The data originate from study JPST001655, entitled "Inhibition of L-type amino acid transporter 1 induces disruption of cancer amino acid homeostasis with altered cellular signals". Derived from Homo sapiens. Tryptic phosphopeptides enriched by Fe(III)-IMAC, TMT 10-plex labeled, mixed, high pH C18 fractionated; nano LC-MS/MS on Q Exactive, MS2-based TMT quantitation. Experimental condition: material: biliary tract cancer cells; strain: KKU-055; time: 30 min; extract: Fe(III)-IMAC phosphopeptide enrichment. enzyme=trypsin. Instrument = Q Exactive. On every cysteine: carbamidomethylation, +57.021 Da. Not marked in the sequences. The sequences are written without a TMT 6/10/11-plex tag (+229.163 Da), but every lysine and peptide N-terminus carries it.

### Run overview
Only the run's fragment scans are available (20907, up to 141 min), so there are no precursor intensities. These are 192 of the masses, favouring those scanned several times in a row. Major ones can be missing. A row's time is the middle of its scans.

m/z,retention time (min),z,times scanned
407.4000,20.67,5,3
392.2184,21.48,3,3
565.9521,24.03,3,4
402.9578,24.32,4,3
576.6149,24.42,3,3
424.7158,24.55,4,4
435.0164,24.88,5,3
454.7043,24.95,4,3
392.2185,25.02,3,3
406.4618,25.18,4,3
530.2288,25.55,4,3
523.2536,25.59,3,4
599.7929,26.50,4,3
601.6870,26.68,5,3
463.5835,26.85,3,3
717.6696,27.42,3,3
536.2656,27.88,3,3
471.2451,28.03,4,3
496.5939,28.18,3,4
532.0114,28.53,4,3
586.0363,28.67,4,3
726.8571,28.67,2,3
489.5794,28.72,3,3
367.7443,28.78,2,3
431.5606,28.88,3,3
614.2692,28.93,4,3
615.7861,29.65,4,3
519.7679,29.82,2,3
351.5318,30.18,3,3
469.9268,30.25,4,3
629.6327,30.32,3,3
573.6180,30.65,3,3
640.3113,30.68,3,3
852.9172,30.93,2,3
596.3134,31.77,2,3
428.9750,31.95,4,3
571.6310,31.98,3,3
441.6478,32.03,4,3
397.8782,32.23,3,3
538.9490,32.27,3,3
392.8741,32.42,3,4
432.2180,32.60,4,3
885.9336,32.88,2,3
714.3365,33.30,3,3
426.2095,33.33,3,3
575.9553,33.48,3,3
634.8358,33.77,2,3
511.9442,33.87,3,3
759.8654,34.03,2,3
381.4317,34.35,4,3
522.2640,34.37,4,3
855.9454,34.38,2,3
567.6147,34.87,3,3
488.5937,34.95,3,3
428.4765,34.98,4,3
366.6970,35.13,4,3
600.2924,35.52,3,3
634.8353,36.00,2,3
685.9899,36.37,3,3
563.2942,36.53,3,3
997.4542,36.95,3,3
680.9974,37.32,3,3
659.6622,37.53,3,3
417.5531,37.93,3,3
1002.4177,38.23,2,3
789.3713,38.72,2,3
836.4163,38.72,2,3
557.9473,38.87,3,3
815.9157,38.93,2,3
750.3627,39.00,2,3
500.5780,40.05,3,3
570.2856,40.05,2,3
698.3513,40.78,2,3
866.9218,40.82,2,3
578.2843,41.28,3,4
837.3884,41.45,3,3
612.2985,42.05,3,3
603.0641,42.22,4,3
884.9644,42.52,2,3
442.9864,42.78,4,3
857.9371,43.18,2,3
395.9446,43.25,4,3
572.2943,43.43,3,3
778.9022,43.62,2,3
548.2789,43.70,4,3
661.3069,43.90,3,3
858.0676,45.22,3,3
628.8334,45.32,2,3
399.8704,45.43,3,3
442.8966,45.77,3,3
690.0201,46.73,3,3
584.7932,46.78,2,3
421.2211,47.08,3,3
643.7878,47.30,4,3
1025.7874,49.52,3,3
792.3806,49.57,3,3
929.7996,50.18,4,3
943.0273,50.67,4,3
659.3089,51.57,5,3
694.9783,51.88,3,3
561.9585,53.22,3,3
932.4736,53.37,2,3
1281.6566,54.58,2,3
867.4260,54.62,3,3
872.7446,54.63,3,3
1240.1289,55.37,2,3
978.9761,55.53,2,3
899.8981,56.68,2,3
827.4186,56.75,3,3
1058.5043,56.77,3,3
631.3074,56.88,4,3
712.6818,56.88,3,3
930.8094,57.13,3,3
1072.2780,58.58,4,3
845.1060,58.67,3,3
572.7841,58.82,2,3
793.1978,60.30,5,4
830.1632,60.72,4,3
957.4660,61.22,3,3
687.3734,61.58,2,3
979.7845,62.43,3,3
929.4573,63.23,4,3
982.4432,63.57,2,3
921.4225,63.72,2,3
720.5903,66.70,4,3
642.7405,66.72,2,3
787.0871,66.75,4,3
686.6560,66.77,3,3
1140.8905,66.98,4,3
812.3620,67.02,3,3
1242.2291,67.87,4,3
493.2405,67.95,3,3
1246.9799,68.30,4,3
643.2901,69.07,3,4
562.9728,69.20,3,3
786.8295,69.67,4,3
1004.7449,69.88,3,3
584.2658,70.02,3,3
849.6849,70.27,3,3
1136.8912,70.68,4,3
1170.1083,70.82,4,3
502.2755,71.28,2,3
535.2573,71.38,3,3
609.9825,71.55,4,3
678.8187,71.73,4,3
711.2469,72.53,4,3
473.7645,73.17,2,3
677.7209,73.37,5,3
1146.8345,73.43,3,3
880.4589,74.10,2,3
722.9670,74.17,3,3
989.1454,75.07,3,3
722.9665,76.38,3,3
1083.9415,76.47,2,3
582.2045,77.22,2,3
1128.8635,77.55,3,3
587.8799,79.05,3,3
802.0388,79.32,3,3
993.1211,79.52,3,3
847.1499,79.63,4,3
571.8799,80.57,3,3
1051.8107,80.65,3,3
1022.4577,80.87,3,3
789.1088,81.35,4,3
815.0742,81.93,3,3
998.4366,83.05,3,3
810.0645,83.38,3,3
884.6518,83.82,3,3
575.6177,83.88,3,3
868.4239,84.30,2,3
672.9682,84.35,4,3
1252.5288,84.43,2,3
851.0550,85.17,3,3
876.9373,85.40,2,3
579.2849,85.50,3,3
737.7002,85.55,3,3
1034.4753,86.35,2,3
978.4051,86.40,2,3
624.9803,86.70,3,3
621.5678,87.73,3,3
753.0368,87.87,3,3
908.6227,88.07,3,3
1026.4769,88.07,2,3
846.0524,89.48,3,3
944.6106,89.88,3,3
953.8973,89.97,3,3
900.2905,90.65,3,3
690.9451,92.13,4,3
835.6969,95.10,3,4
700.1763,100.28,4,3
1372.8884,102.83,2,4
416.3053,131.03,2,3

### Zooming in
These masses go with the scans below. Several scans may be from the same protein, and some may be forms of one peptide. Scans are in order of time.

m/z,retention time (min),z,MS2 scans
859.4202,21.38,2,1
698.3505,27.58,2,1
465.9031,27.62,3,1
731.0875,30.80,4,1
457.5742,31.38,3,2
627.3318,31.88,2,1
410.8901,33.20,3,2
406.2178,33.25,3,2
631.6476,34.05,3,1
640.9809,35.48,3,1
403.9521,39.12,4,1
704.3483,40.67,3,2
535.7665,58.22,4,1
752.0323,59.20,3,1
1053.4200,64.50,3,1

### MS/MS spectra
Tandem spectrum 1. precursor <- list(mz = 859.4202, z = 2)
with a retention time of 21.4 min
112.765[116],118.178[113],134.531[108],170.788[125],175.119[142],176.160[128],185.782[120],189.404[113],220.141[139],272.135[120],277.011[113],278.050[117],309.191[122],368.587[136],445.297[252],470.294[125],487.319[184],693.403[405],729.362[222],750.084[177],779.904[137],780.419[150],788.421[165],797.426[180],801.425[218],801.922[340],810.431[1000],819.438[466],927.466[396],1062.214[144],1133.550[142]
Ions assigned: [(175.119, "y1 +R"), (729.362, "y6"), (927.466, "y8 +PT"), (487.319, "b2 +TR"), (272.135, "y2-NH3"), (1133.550, "y10-H3PO4"), (470.294, "b2-NH3"), (693.403, "b4-H3PO4"), (810.431, "precursor-H3PO4++")]
Candidate: TRHS(+79.97)PTPQQSNR (confidence 90%)

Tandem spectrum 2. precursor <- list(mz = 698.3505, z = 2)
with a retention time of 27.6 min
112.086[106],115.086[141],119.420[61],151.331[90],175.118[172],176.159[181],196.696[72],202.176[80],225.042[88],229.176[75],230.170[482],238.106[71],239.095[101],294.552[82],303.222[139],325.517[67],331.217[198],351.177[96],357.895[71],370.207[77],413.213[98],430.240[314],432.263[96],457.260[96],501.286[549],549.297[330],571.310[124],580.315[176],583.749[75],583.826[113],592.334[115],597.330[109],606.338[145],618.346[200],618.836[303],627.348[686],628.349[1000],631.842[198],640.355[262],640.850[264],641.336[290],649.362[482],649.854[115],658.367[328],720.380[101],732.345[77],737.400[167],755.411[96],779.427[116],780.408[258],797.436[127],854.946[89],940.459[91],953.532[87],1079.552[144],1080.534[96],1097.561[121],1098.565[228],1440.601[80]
Ions assigned: [(175.118, "y1 +R"), (430.240, "y4 +PSA"), (797.436, "y8"), (331.217, "b1 +T"), (432.263, "b2 +T"), (413.213, "y4-NH3"), (779.427, "y8-H2O"), (780.408, "y8-NH3"), (501.286, "b3-H3PO4"), (303.222, "a1"), (649.362, "precursor-H3PO4++"), (112.086, "R-NH3 immonium"), (230.170, "cleaved tag")]
Candidate: TTS(+79.97)PGGRPSAR (confidence 99%)

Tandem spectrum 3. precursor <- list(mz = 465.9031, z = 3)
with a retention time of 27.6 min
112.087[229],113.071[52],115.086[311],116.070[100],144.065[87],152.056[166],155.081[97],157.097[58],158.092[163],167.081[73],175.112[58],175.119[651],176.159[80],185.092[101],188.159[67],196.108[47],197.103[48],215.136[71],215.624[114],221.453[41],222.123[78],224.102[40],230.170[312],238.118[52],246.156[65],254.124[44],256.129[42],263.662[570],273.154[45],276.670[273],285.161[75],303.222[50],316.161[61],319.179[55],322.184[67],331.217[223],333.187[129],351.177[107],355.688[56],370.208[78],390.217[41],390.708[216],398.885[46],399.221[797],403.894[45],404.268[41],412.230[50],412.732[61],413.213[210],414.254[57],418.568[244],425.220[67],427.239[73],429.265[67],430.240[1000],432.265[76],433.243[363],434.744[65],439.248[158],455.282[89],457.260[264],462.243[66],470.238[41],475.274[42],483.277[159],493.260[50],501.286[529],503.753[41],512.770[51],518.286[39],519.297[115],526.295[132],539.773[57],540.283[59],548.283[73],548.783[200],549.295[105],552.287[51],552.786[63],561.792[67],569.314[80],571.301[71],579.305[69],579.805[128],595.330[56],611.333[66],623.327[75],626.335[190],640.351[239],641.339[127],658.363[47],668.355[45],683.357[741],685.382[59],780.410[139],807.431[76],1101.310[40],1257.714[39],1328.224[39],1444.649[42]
The same neutral mass as scan 2, at another charge and at about the same time. Shared peaks include scan 2's b1, b2, y1 and y4.
Ions assigned: [(175.119, "y1 +R"), (246.156, "y2 +A"), (333.187, "y3 +S"), (430.240, "y4 +P"), (215.624, "y4++"), (322.184, "y6++ +GR"), (399.221, "y8++ +PG"), (331.217, "b1 +T"), (432.265, "b2 +T"), (158.092, "y1-NH3"), (316.161, "y3-NH3"), (412.230, "y4-H2O"), (413.213, "y4-NH3"), (569.314, "y5-NH3"), (285.161, "y5-NH3++"), (626.335, "y6-NH3"), (683.357, "y7-NH3"), (780.410, "y8-NH3"), (390.217, "y8-H2O++"), (390.708, "y8-NH3++"), (414.254, "b2-H2O"), (501.286, "b3-H3PO4"), (434.744, "b7-H3PO4++"), (303.222, "a1"), (404.268, "a2"), (433.243, "precursor-H3PO4+++"), (155.081, "int(PG)"), (157.097, "int(PS-CO)"), (167.081, "int(PS-H2O)"), (185.092, "int(PS)"), (238.118, "int(PSA-H2O)"), (256.129, "int(PSA)"), (552.287, "int(PGGRPS)"), (112.087, "R-NH3 immonium"), (230.170, "cleaved tag")]
Candidate: TTS(+79.97)PGGRPSAR (confidence 98%)

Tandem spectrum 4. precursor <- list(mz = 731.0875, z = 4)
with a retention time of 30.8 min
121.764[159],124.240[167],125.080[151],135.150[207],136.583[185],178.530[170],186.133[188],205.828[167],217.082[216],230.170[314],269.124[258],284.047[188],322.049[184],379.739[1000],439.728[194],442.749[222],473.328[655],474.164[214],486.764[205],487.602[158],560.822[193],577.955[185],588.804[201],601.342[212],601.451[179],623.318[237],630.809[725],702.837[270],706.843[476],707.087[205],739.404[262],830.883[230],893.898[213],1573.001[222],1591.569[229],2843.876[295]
Ions assigned: [(473.328, "y2 +PK"), (379.739, "y4++ +ER"), (588.804, "y8++"), (442.749, "b5++"), (630.809, "b9++"), (702.837, "b11++ +SG"), (623.318, "y9-H3PO4++"), (739.404, "b4-NH3"), (230.170, "cleaved tag")]
Candidate: RQNQQSSSDSGSSS(+79.97)SSEDERPK (confidence 50%) or RQNQQSSSDSGSSSS(+79.97)SEDERPK (confidence 15%) or RQNQQSSSDSGSSSSS(+79.97)EDERPK (confidence 10%) or RQNQQSSSDSGS(+79.97)SSSSEDERPK (confidence 5%)

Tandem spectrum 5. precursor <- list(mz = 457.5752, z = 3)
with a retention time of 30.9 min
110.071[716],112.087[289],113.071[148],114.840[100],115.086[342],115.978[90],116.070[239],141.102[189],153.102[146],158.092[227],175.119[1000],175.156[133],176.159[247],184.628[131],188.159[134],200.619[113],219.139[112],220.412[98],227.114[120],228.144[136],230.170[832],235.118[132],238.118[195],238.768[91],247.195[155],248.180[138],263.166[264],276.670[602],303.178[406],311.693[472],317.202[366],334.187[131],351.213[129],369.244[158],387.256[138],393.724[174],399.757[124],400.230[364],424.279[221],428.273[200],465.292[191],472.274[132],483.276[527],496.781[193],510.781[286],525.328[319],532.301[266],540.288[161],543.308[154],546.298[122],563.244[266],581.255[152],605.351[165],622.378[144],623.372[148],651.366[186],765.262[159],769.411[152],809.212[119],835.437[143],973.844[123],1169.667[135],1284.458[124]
Ions assigned: [(175.119, "y1 +R"), (428.273, "y3 +PR"), (525.328, "y4 +P"), (263.166, "y4++"), (622.378, "y5 +P"), (311.693, "y5++"), (317.202, "b1 +S"), (581.255, "b3 +PS(+79.97)"), (158.092, "y1-NH3"), (605.351, "y5-NH3"), (303.178, "y5-NH3++"), (483.276, "b3-H3PO4"), (563.244, "b3-H2O"), (651.366, "b5-H3PO4"), (351.213, "int(PPR)"), (112.087, "R-NH3 immonium"), (230.170, "cleaved tag")]
Candidate: SPS(+79.97)PAPPPRR (confidence 80%) or S(+79.97)PSPAPPPRR (confidence 15%)

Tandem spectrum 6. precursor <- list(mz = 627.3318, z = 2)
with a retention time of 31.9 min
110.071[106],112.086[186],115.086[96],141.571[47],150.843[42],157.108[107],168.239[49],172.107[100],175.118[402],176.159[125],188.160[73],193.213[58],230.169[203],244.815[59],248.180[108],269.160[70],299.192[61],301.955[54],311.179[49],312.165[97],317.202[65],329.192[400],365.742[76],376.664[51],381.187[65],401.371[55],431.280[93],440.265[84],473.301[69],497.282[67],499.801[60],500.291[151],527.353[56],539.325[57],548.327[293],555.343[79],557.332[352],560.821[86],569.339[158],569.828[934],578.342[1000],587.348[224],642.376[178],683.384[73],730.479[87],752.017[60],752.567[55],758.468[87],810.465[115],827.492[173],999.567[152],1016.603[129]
Ions assigned: [(175.118, "y1 +R"), (329.192, "y3 +PG"), (317.202, "b1 +S"), (473.301, "b2 +R"), (758.468, "b5 +VSV"), (157.108, "y1-H2O"), (311.179, "y3-H2O"), (312.165, "y3-NH3"), (497.282, "y5-H3PO4"), (683.384, "y7-H3PO4"), (555.343, "b3-NH3"), (642.376, "b4-NH3"), (827.492, "b6-H3PO4"), (730.479, "a5"), (578.342, "precursor-H3PO4++"), (112.086, "R-NH3 immonium"), (230.169, "cleaved tag")]
Candidate: SRVSVS(+79.97)PGR (confidence 99%)

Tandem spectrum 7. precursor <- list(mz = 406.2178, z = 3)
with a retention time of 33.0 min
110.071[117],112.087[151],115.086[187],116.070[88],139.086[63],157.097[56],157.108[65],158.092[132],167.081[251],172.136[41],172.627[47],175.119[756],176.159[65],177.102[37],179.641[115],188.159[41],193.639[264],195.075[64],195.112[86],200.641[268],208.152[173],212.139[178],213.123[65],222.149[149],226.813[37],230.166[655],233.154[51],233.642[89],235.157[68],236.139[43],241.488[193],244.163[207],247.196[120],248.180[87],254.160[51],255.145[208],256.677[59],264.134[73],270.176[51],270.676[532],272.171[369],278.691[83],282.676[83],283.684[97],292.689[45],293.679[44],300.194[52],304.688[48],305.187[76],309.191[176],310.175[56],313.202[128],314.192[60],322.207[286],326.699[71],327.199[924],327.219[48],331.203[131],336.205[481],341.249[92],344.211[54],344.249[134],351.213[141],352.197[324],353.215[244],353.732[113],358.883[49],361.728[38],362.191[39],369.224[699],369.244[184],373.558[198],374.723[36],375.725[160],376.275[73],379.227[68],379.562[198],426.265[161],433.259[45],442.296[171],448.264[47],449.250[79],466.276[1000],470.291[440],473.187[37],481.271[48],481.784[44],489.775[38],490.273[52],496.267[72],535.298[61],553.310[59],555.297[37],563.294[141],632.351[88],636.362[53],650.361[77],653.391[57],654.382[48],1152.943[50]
Ions assigned: [(175.119, "y1 +R"), (272.171, "y2 +P"), (369.224, "y3 +P"), (466.276, "y4 +P"), (233.642, "y4++"), (193.639, "b1++ +R"), (244.163, "b2++ +T"), (292.689, "b3++ +P"), (157.108, "y1-H2O"), (158.092, "y1-NH3"), (254.160, "y2-H2O"), (255.145, "y2-NH3"), (351.213, "y3-H2O"), (352.197, "y3-NH3"), (448.264, "y4-H2O"), (449.250, "y4-NH3"), (535.298, "y5-H3PO4"), (632.351, "y6-H3PO4"), (470.291, "b2-NH3"), (235.157, "b2-H2O++"), (283.684, "b3-H2O++"), (653.391, "b4-H3PO4"), (327.199, "b4-H3PO4++"), (375.725, "b5-H3PO4++"), (373.558, "precursor-H3PO4+++"), (195.112, "int(PP)"), (112.087, "R-NH3 immonium")]
Candidate: RTPS(+79.97)PPPR (confidence 55%) or RT(+79.97)PSPPPR (confidence 45%)

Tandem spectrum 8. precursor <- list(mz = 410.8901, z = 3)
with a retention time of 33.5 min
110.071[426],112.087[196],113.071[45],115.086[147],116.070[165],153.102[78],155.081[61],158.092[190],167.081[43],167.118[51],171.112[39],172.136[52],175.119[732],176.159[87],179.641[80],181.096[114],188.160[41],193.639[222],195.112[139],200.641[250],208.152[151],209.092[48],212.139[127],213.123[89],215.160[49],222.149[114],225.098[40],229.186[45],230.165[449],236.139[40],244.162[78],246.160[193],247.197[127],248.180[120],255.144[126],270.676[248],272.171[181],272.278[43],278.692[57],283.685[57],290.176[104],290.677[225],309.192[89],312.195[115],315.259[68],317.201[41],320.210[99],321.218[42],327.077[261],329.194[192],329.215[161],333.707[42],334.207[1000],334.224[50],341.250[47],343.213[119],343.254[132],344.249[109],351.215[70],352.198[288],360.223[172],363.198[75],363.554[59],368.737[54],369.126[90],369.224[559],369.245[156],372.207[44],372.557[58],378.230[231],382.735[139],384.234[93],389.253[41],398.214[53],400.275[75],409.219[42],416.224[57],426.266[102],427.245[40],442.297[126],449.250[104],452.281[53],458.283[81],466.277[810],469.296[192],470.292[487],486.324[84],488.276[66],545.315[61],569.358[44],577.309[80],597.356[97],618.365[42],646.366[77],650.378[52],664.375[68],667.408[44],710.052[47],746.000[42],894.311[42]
Ions assigned: [(175.119, "y1 +R"), (272.171, "y2 +P"), (369.224, "y3 +P"), (466.277, "y4 +P"), (193.639, "b1++ +R"), (244.162, "b2++ +T"), (158.092, "y1-NH3"), (255.144, "y2-NH3"), (351.215, "y3-H2O"), (352.198, "y3-NH3"), (449.250, "y4-NH3"), (646.366, "y6-H3PO4"), (470.292, "b2-NH3"), (283.685, "b3-H2O++"), (667.408, "b4-H3PO4"), (334.207, "b4-H3PO4++"), (382.735, "b5-H3PO4++"), (378.230, "precursor-H3PO4+++"), (112.087, "R-NH3 immonium")]
Candidate: RTPT(+79.97)PPPR (confidence 90%) or RT(+79.97)PTPPPR (confidence 5%)

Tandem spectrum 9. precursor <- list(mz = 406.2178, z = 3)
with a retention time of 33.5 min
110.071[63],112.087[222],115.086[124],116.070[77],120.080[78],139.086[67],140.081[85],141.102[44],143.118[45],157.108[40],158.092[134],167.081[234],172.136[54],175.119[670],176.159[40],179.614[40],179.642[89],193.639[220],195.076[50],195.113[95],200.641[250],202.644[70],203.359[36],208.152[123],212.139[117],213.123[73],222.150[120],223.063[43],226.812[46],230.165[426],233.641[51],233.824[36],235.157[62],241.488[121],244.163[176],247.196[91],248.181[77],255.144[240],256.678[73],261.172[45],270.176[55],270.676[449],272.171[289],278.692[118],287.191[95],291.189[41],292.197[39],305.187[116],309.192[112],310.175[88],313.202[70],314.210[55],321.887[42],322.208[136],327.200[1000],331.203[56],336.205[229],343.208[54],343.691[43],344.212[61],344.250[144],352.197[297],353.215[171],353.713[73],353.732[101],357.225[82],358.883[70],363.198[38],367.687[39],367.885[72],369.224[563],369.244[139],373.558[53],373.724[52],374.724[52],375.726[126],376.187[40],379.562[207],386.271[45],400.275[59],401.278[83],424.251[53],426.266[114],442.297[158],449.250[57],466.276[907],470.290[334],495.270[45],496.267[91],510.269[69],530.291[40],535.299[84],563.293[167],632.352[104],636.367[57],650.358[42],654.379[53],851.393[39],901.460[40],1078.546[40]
Ions assigned: [(175.119, "y1 +R"), (272.171, "y2 +P"), (369.224, "y3 +P"), (466.276, "y4 +P"), (233.641, "y4++"), (386.271, "b1 +R"), (193.639, "b1++"), (244.163, "b2++ +T"), (376.187, "b4++ +PS(+79.97)"), (157.108, "y1-H2O"), (158.092, "y1-NH3"), (255.144, "y2-NH3"), (352.197, "y3-NH3"), (449.250, "y4-NH3"), (535.299, "y5-H3PO4"), (632.352, "y6-H3PO4"), (470.290, "b2-NH3"), (235.157, "b2-H2O++"), (327.200, "b4-H3PO4++"), (375.726, "b5-H3PO4++"), (424.251, "b6-H3PO4++"), (373.558, "precursor-H3PO4+++"), (195.113, "int(PP)"), (112.087, "R-NH3 immonium")]
Candidate: RTPS(+79.97)PPPR (confidence 90%) or RT(+79.97)PSPPPR (confidence 5%)

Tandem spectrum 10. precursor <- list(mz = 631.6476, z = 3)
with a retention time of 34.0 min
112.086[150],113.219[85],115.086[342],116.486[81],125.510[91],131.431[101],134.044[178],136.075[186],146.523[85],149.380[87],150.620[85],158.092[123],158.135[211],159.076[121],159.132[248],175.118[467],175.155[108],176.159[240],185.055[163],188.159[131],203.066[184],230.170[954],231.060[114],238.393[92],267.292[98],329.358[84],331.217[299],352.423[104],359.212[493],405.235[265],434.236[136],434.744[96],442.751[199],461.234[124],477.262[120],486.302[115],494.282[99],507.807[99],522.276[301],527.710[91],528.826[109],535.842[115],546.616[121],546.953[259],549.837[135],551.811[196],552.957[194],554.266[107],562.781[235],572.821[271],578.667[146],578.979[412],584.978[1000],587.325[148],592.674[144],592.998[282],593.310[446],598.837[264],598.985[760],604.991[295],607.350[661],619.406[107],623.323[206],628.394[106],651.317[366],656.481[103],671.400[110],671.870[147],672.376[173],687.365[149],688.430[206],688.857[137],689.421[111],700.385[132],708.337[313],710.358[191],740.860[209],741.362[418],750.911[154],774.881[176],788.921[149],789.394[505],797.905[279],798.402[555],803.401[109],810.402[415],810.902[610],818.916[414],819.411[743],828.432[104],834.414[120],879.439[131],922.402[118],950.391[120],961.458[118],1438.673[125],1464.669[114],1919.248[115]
Ions assigned: [(175.118, "y1 +R"), (619.406, "y3 +SK"), (359.212, "b1 +E"), (522.276, "b2 +Y"), (651.317, "b3 +E"), (708.337, "b4 +G"), (461.234, "b6++ +GR"), (554.266, "b8++ +GE"), (158.092, "y1-NH3"), (688.430, "y4-H3PO4"), (572.821, "y9-H3PO4++"), (961.458, "b7-NH3"), (331.217, "a1"), (494.282, "a2"), (623.323, "a3"), (598.985, "precursor-H3PO4+++"), (112.086, "R-NH3 immonium"), (136.075, "Y immonium"), (230.170, "cleaved tag")]
Candidate: EYEGGRGES(+79.97)SKR (confidence 90%) or EYEGGRGESS(+79.97)KR (confidence 10%)

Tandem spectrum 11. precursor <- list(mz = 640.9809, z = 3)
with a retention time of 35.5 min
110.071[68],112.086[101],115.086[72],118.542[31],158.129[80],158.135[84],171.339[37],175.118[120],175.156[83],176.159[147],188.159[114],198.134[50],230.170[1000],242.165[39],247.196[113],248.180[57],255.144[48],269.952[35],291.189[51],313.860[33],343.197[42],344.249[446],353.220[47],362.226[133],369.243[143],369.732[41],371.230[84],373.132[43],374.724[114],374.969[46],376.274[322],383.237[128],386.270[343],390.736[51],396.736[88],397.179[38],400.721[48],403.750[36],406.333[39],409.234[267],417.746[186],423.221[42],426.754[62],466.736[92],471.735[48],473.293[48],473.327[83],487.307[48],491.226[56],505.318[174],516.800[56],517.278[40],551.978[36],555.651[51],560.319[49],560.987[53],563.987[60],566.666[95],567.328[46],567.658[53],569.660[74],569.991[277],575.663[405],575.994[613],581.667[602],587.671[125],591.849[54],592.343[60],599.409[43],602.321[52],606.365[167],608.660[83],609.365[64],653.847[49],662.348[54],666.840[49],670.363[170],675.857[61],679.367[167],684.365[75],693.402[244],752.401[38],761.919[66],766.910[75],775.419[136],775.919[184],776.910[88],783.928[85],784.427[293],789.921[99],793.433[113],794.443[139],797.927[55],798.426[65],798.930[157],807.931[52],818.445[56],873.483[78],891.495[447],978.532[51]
Ions assigned: [(376.274, "y1 +K"), (505.318, "y2 +E"), (606.365, "y3 +T"), (693.402, "y4 +S"), (794.443, "y5 +T"), (891.495, "y6 +P"), (386.270, "b1 +R"), (242.165, "b2++ +P"), (487.307, "y2-H2O"), (873.483, "y6-H2O"), (609.365, "b4-H3PO4"), (383.237, "b5-H3PO4++"), (423.221, "b5-H2O++"), (466.736, "b6-H3PO4++"), (112.086, "R-NH3 immonium"), (230.170, "cleaved tag")]
Candidate: RPS(+79.97)GRS(+79.97)PTSTEK (confidence 98%)

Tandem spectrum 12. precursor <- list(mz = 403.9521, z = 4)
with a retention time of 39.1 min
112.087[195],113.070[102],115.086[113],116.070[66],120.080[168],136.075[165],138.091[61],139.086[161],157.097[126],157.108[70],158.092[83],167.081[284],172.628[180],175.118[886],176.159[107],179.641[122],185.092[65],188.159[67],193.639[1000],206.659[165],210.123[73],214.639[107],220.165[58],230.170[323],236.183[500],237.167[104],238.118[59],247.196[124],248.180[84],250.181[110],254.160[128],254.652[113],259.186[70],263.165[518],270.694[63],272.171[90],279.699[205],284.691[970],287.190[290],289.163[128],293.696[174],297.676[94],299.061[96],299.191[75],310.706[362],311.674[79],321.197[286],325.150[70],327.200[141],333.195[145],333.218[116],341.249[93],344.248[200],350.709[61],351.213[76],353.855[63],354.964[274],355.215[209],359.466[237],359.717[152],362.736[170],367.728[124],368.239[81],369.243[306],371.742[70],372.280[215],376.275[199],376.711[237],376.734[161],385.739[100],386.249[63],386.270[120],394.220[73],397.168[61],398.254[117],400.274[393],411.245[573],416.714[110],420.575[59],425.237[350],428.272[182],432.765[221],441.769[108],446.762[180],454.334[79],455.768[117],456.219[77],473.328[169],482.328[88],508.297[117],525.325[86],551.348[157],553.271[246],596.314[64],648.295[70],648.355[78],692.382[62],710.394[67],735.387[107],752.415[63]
Ions assigned: [(175.118, "y1 +R"), (428.272, "y3 +PR"), (214.639, "y3++"), (525.325, "y4 +P"), (263.165, "y4++"), (386.270, "b1 +R"), (193.639, "b1++"), (250.181, "b2++ +L"), (157.108, "y1-H2O"), (158.092, "y1-NH3"), (411.245, "y3-NH3"), (508.297, "y4-NH3"), (254.652, "y4-NH3++"), (297.676, "y5-H3PO4++"), (333.195, "y6-H3PO4++"), (752.415, "y7-H3PO4"), (376.711, "y7-H3PO4++"), (425.237, "y8-H3PO4++"), (482.328, "b2-NH3"), (284.691, "b3-H3PO4++"), (333.218, "b4-H3PO4++"), (376.734, "b5-H3PO4++"), (416.714, "b5-H2O++"), (351.213, "int(PPR)"), (112.087, "R-NH3 immonium"), (230.170, "cleaved tag")]
Candidate: RLS(+79.97)PSAS(+79.97)PPRR (confidence 98%)

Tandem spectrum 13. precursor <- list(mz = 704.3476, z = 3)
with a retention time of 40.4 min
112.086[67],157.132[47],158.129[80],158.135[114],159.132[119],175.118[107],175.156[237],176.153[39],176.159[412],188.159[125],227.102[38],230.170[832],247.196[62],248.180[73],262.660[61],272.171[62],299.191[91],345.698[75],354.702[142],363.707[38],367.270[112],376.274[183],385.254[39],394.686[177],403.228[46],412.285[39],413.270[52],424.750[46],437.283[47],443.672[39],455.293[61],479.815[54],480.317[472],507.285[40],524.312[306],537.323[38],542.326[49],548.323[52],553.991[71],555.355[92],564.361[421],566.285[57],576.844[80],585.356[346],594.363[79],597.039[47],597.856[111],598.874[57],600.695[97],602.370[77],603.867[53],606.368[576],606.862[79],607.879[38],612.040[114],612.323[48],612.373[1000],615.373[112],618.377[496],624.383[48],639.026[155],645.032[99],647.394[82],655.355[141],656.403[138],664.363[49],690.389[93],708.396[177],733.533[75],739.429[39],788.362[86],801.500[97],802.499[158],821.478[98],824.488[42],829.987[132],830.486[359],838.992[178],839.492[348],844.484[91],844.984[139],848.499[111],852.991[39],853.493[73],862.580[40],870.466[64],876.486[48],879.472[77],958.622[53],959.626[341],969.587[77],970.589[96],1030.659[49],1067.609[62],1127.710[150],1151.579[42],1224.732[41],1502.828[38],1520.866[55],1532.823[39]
Ions assigned: -
Candidate: no reliable match

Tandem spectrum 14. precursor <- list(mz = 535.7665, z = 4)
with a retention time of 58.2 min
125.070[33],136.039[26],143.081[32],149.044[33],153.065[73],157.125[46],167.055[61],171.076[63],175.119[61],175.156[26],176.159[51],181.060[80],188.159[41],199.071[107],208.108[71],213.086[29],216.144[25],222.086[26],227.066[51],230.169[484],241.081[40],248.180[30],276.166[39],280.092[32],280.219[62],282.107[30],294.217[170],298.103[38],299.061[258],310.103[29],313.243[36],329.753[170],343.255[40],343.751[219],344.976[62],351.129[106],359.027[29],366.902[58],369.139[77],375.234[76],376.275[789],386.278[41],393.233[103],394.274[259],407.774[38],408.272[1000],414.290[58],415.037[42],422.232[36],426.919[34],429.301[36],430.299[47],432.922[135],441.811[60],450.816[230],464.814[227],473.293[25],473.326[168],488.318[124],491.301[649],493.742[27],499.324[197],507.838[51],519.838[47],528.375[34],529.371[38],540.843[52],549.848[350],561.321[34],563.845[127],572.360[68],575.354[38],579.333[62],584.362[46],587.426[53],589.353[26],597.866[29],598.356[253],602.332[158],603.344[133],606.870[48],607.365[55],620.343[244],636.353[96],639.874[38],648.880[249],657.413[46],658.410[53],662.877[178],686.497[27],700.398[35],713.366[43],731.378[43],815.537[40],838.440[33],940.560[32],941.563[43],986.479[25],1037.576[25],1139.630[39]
Ions assigned: [(376.275, "y1 +K"), (491.301, "y2 +D"), (620.343, "y3 +E"), (587.426, "b1 +K"), (294.217, "b1++"), (686.497, "b2 +V"), (343.751, "b2++"), (815.537, "b3 +E"), (408.272, "b3++"), (464.814, "b4++ +L"), (473.293, "y2-H2O"), (602.332, "y3-H2O"), (731.378, "y4-H2O"), (499.324, "b5-H3PO4++"), (563.845, "b6-H3PO4++"), (230.169, "cleaved tag")]
Candidate: KVELS(+79.97)ES(+79.97)EEDK (confidence 99%)

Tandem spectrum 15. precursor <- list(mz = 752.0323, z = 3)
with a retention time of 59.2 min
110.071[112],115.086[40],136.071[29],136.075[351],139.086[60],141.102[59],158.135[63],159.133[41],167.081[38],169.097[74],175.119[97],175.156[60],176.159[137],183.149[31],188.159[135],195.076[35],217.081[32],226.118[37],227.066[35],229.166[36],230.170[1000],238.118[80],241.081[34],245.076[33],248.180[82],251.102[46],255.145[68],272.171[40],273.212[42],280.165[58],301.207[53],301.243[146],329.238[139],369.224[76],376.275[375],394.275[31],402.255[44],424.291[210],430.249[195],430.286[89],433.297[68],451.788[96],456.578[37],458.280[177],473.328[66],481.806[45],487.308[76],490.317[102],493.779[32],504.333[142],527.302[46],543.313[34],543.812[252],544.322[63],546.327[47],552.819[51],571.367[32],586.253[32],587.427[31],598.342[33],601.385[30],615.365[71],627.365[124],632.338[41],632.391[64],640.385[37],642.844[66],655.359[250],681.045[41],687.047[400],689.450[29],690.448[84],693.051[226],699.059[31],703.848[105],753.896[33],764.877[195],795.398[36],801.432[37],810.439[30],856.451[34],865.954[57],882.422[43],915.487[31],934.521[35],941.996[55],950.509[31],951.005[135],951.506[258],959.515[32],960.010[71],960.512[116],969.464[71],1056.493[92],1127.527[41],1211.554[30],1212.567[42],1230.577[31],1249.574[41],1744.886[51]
Ions assigned: [(376.275, "y1 +K"), (433.297, "y2 +G"), (490.317, "y3 +G"), (424.291, "y4++ +K"), (481.806, "y5++ +D"), (546.327, "y6++ +E"), (329.238, "b1 +V"), (458.280, "b2 +E"), (571.367, "b3 +L"), (640.385, "b4-H3PO4"), (301.243, "a1"), (430.286, "a2"), (230.170, "cleaved tag")]
Candidate: VELS(+79.97)ES(+79.97)EEDKGGK (confidence 99%)

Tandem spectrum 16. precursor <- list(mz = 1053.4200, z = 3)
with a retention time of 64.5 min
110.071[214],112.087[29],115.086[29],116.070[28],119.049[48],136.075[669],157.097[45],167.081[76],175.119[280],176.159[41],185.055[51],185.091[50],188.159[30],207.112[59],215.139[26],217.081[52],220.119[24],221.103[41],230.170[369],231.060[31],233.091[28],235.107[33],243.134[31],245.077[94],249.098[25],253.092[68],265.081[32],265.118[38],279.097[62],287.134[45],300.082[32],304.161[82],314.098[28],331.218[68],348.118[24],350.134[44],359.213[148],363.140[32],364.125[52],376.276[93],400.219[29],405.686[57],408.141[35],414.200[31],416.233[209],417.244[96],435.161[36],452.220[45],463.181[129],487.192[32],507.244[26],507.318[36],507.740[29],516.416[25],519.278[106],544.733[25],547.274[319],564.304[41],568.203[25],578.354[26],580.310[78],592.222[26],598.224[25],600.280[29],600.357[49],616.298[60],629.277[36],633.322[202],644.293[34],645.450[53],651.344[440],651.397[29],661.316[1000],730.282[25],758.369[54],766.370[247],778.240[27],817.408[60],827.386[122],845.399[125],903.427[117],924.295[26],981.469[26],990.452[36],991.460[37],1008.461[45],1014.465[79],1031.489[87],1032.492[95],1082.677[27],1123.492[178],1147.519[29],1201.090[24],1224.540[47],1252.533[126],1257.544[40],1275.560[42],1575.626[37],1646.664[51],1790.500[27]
Ions assigned: [(175.119, "y1 +R"), (304.161, "y2 +E"), (417.244, "y3 +L"), (580.310, "y4 +Y"), (651.344, "y5 +A"), (766.370, "y6 +D"), (903.427, "y7 +H"), (452.220, "y7++"), (1031.489, "y8 +Q"), (1275.560, "y10 +ED"), (359.213, "b1 +E"), (416.233, "b2 +G"), (547.274, "b3 +M"), (661.316, "b4 +N"), (758.369, "b5 +P"), (845.399, "b6 +S"), (1008.461, "b7 +Y"), (1123.492, "b8 +D"), (1252.533, "b9 +E"), (287.134, "y2-NH3"), (400.219, "y3-NH3"), (1014.465, "y8-NH3"), (507.244, "y8-H2O++"), (507.740, "y8-NH3++"), (1257.544, "y10-H2O"), (629.277, "y10-H2O++"), (1575.626, "y13-NH3"), (1646.664, "y14-NH3"), (644.293, "b4-NH3"), (827.386, "b6-H2O"), (990.452, "b7-H2O"), (331.218, "a1"), (519.278, "a3"), (633.322, "a4"), (817.408, "a6"), (1224.540, "a9"), (157.097, "int(PS-CO)"), (167.081, "int(PS-H2O)"), (185.091, "int(PS)"), (207.112, "int(AY-CO)"), (215.139, "int(LE-CO)"), (217.081, "int(DE-CO)"), (235.107, "int(AY)"), (243.134, "int(LE)"), (245.077, "int(DE)"), (253.092, "int(HD)"), (279.097, "int(YD)"), (350.134, "int(DAY)"), (408.141, "int(YDE)"), (463.181, "int(PSYD)"), (487.192, "int(HDAY)"), (592.222, "int(PSYDE)"), (110.071, "H immonium"), (112.087, "R-NH3 immonium"), (136.075, "Y immonium"), (230.170, "cleaved tag"), (991.460, "b7-H2O isotope"), (1032.492, "y8 isotope")]
Candidate: EGMNPSYDEY(+79.97)ADSDEDQHDAYLER (confidence 70%) or EGMNPSYDEYADS(+79.97)DEDQHDAYLER (confidence 30%)

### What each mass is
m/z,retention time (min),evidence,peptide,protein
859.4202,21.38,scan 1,TRHS(+79.97)PTPQQSNR,SRRM1
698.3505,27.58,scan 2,TTS(+79.97)PGGRPSAR,PLEKHG3
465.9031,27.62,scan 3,TTS(+79.97)PGGRPSAR,PLEKHG3
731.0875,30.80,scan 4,RQNQQSSSDSGSSS(+79.97)SSEDERPK (uncertain),"SRRM1, if the peptide is right"
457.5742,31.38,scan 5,SPS(+79.97)PAPPPRR (site uncertain),SRRM1
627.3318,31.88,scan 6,SRVSVS(+79.97)PGR,SRRM1
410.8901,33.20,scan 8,RTPT(+79.97)PPPR (site uncertain),SRRM1
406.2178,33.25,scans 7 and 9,RTPS(+79.97)PPPR (site uncertain),SRRM1
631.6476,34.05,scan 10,EYEGGRGES(+79.97)SKR (site uncertain),SSRP1
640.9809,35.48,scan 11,RPS(+79.97)GRS(+79.97)PTSTEK,PLEKHG3
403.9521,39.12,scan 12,RLS(+79.97)PSAS(+79.97)PPRR,SRRM1
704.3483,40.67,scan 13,unknown,-
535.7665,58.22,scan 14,KVELS(+79.97)ES(+79.97)EEDK,SRRM1
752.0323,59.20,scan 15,VELS(+79.97)ES(+79.97)EEDKGGK,SRRM1
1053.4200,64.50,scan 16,EGMNPSYDEY(+79.97)ADSDEDQHDAYLER (site uncertain),SSRP1

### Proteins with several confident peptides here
- Scans 1, 5, 6, 7, 8, 9, 12, 14 and 15: 8 peptides of Serine/arginine repetitive matrix protein 1 (SRRM1, Q8IYB3). These scans cover residues 387-397, 411-422, 426-434, 459-472, 560-569, 571-578 and 580-587 of its 904 residues. Scan 4 may belong here too.
- Scans 2, 3 and 11: 2 peptides of Pleckstrin homology domain-containing family G member 3 (PLEKHG3, A1L390). These scans cover residues 483-494 and 1026-1036 of its 1219 residues.
- Scans 10 and 16: 2 peptides of FACT complex subunit SSRP1 (SSRP1, Q08945). These scans cover residues 432-455 and 613-624 of its 709 residues.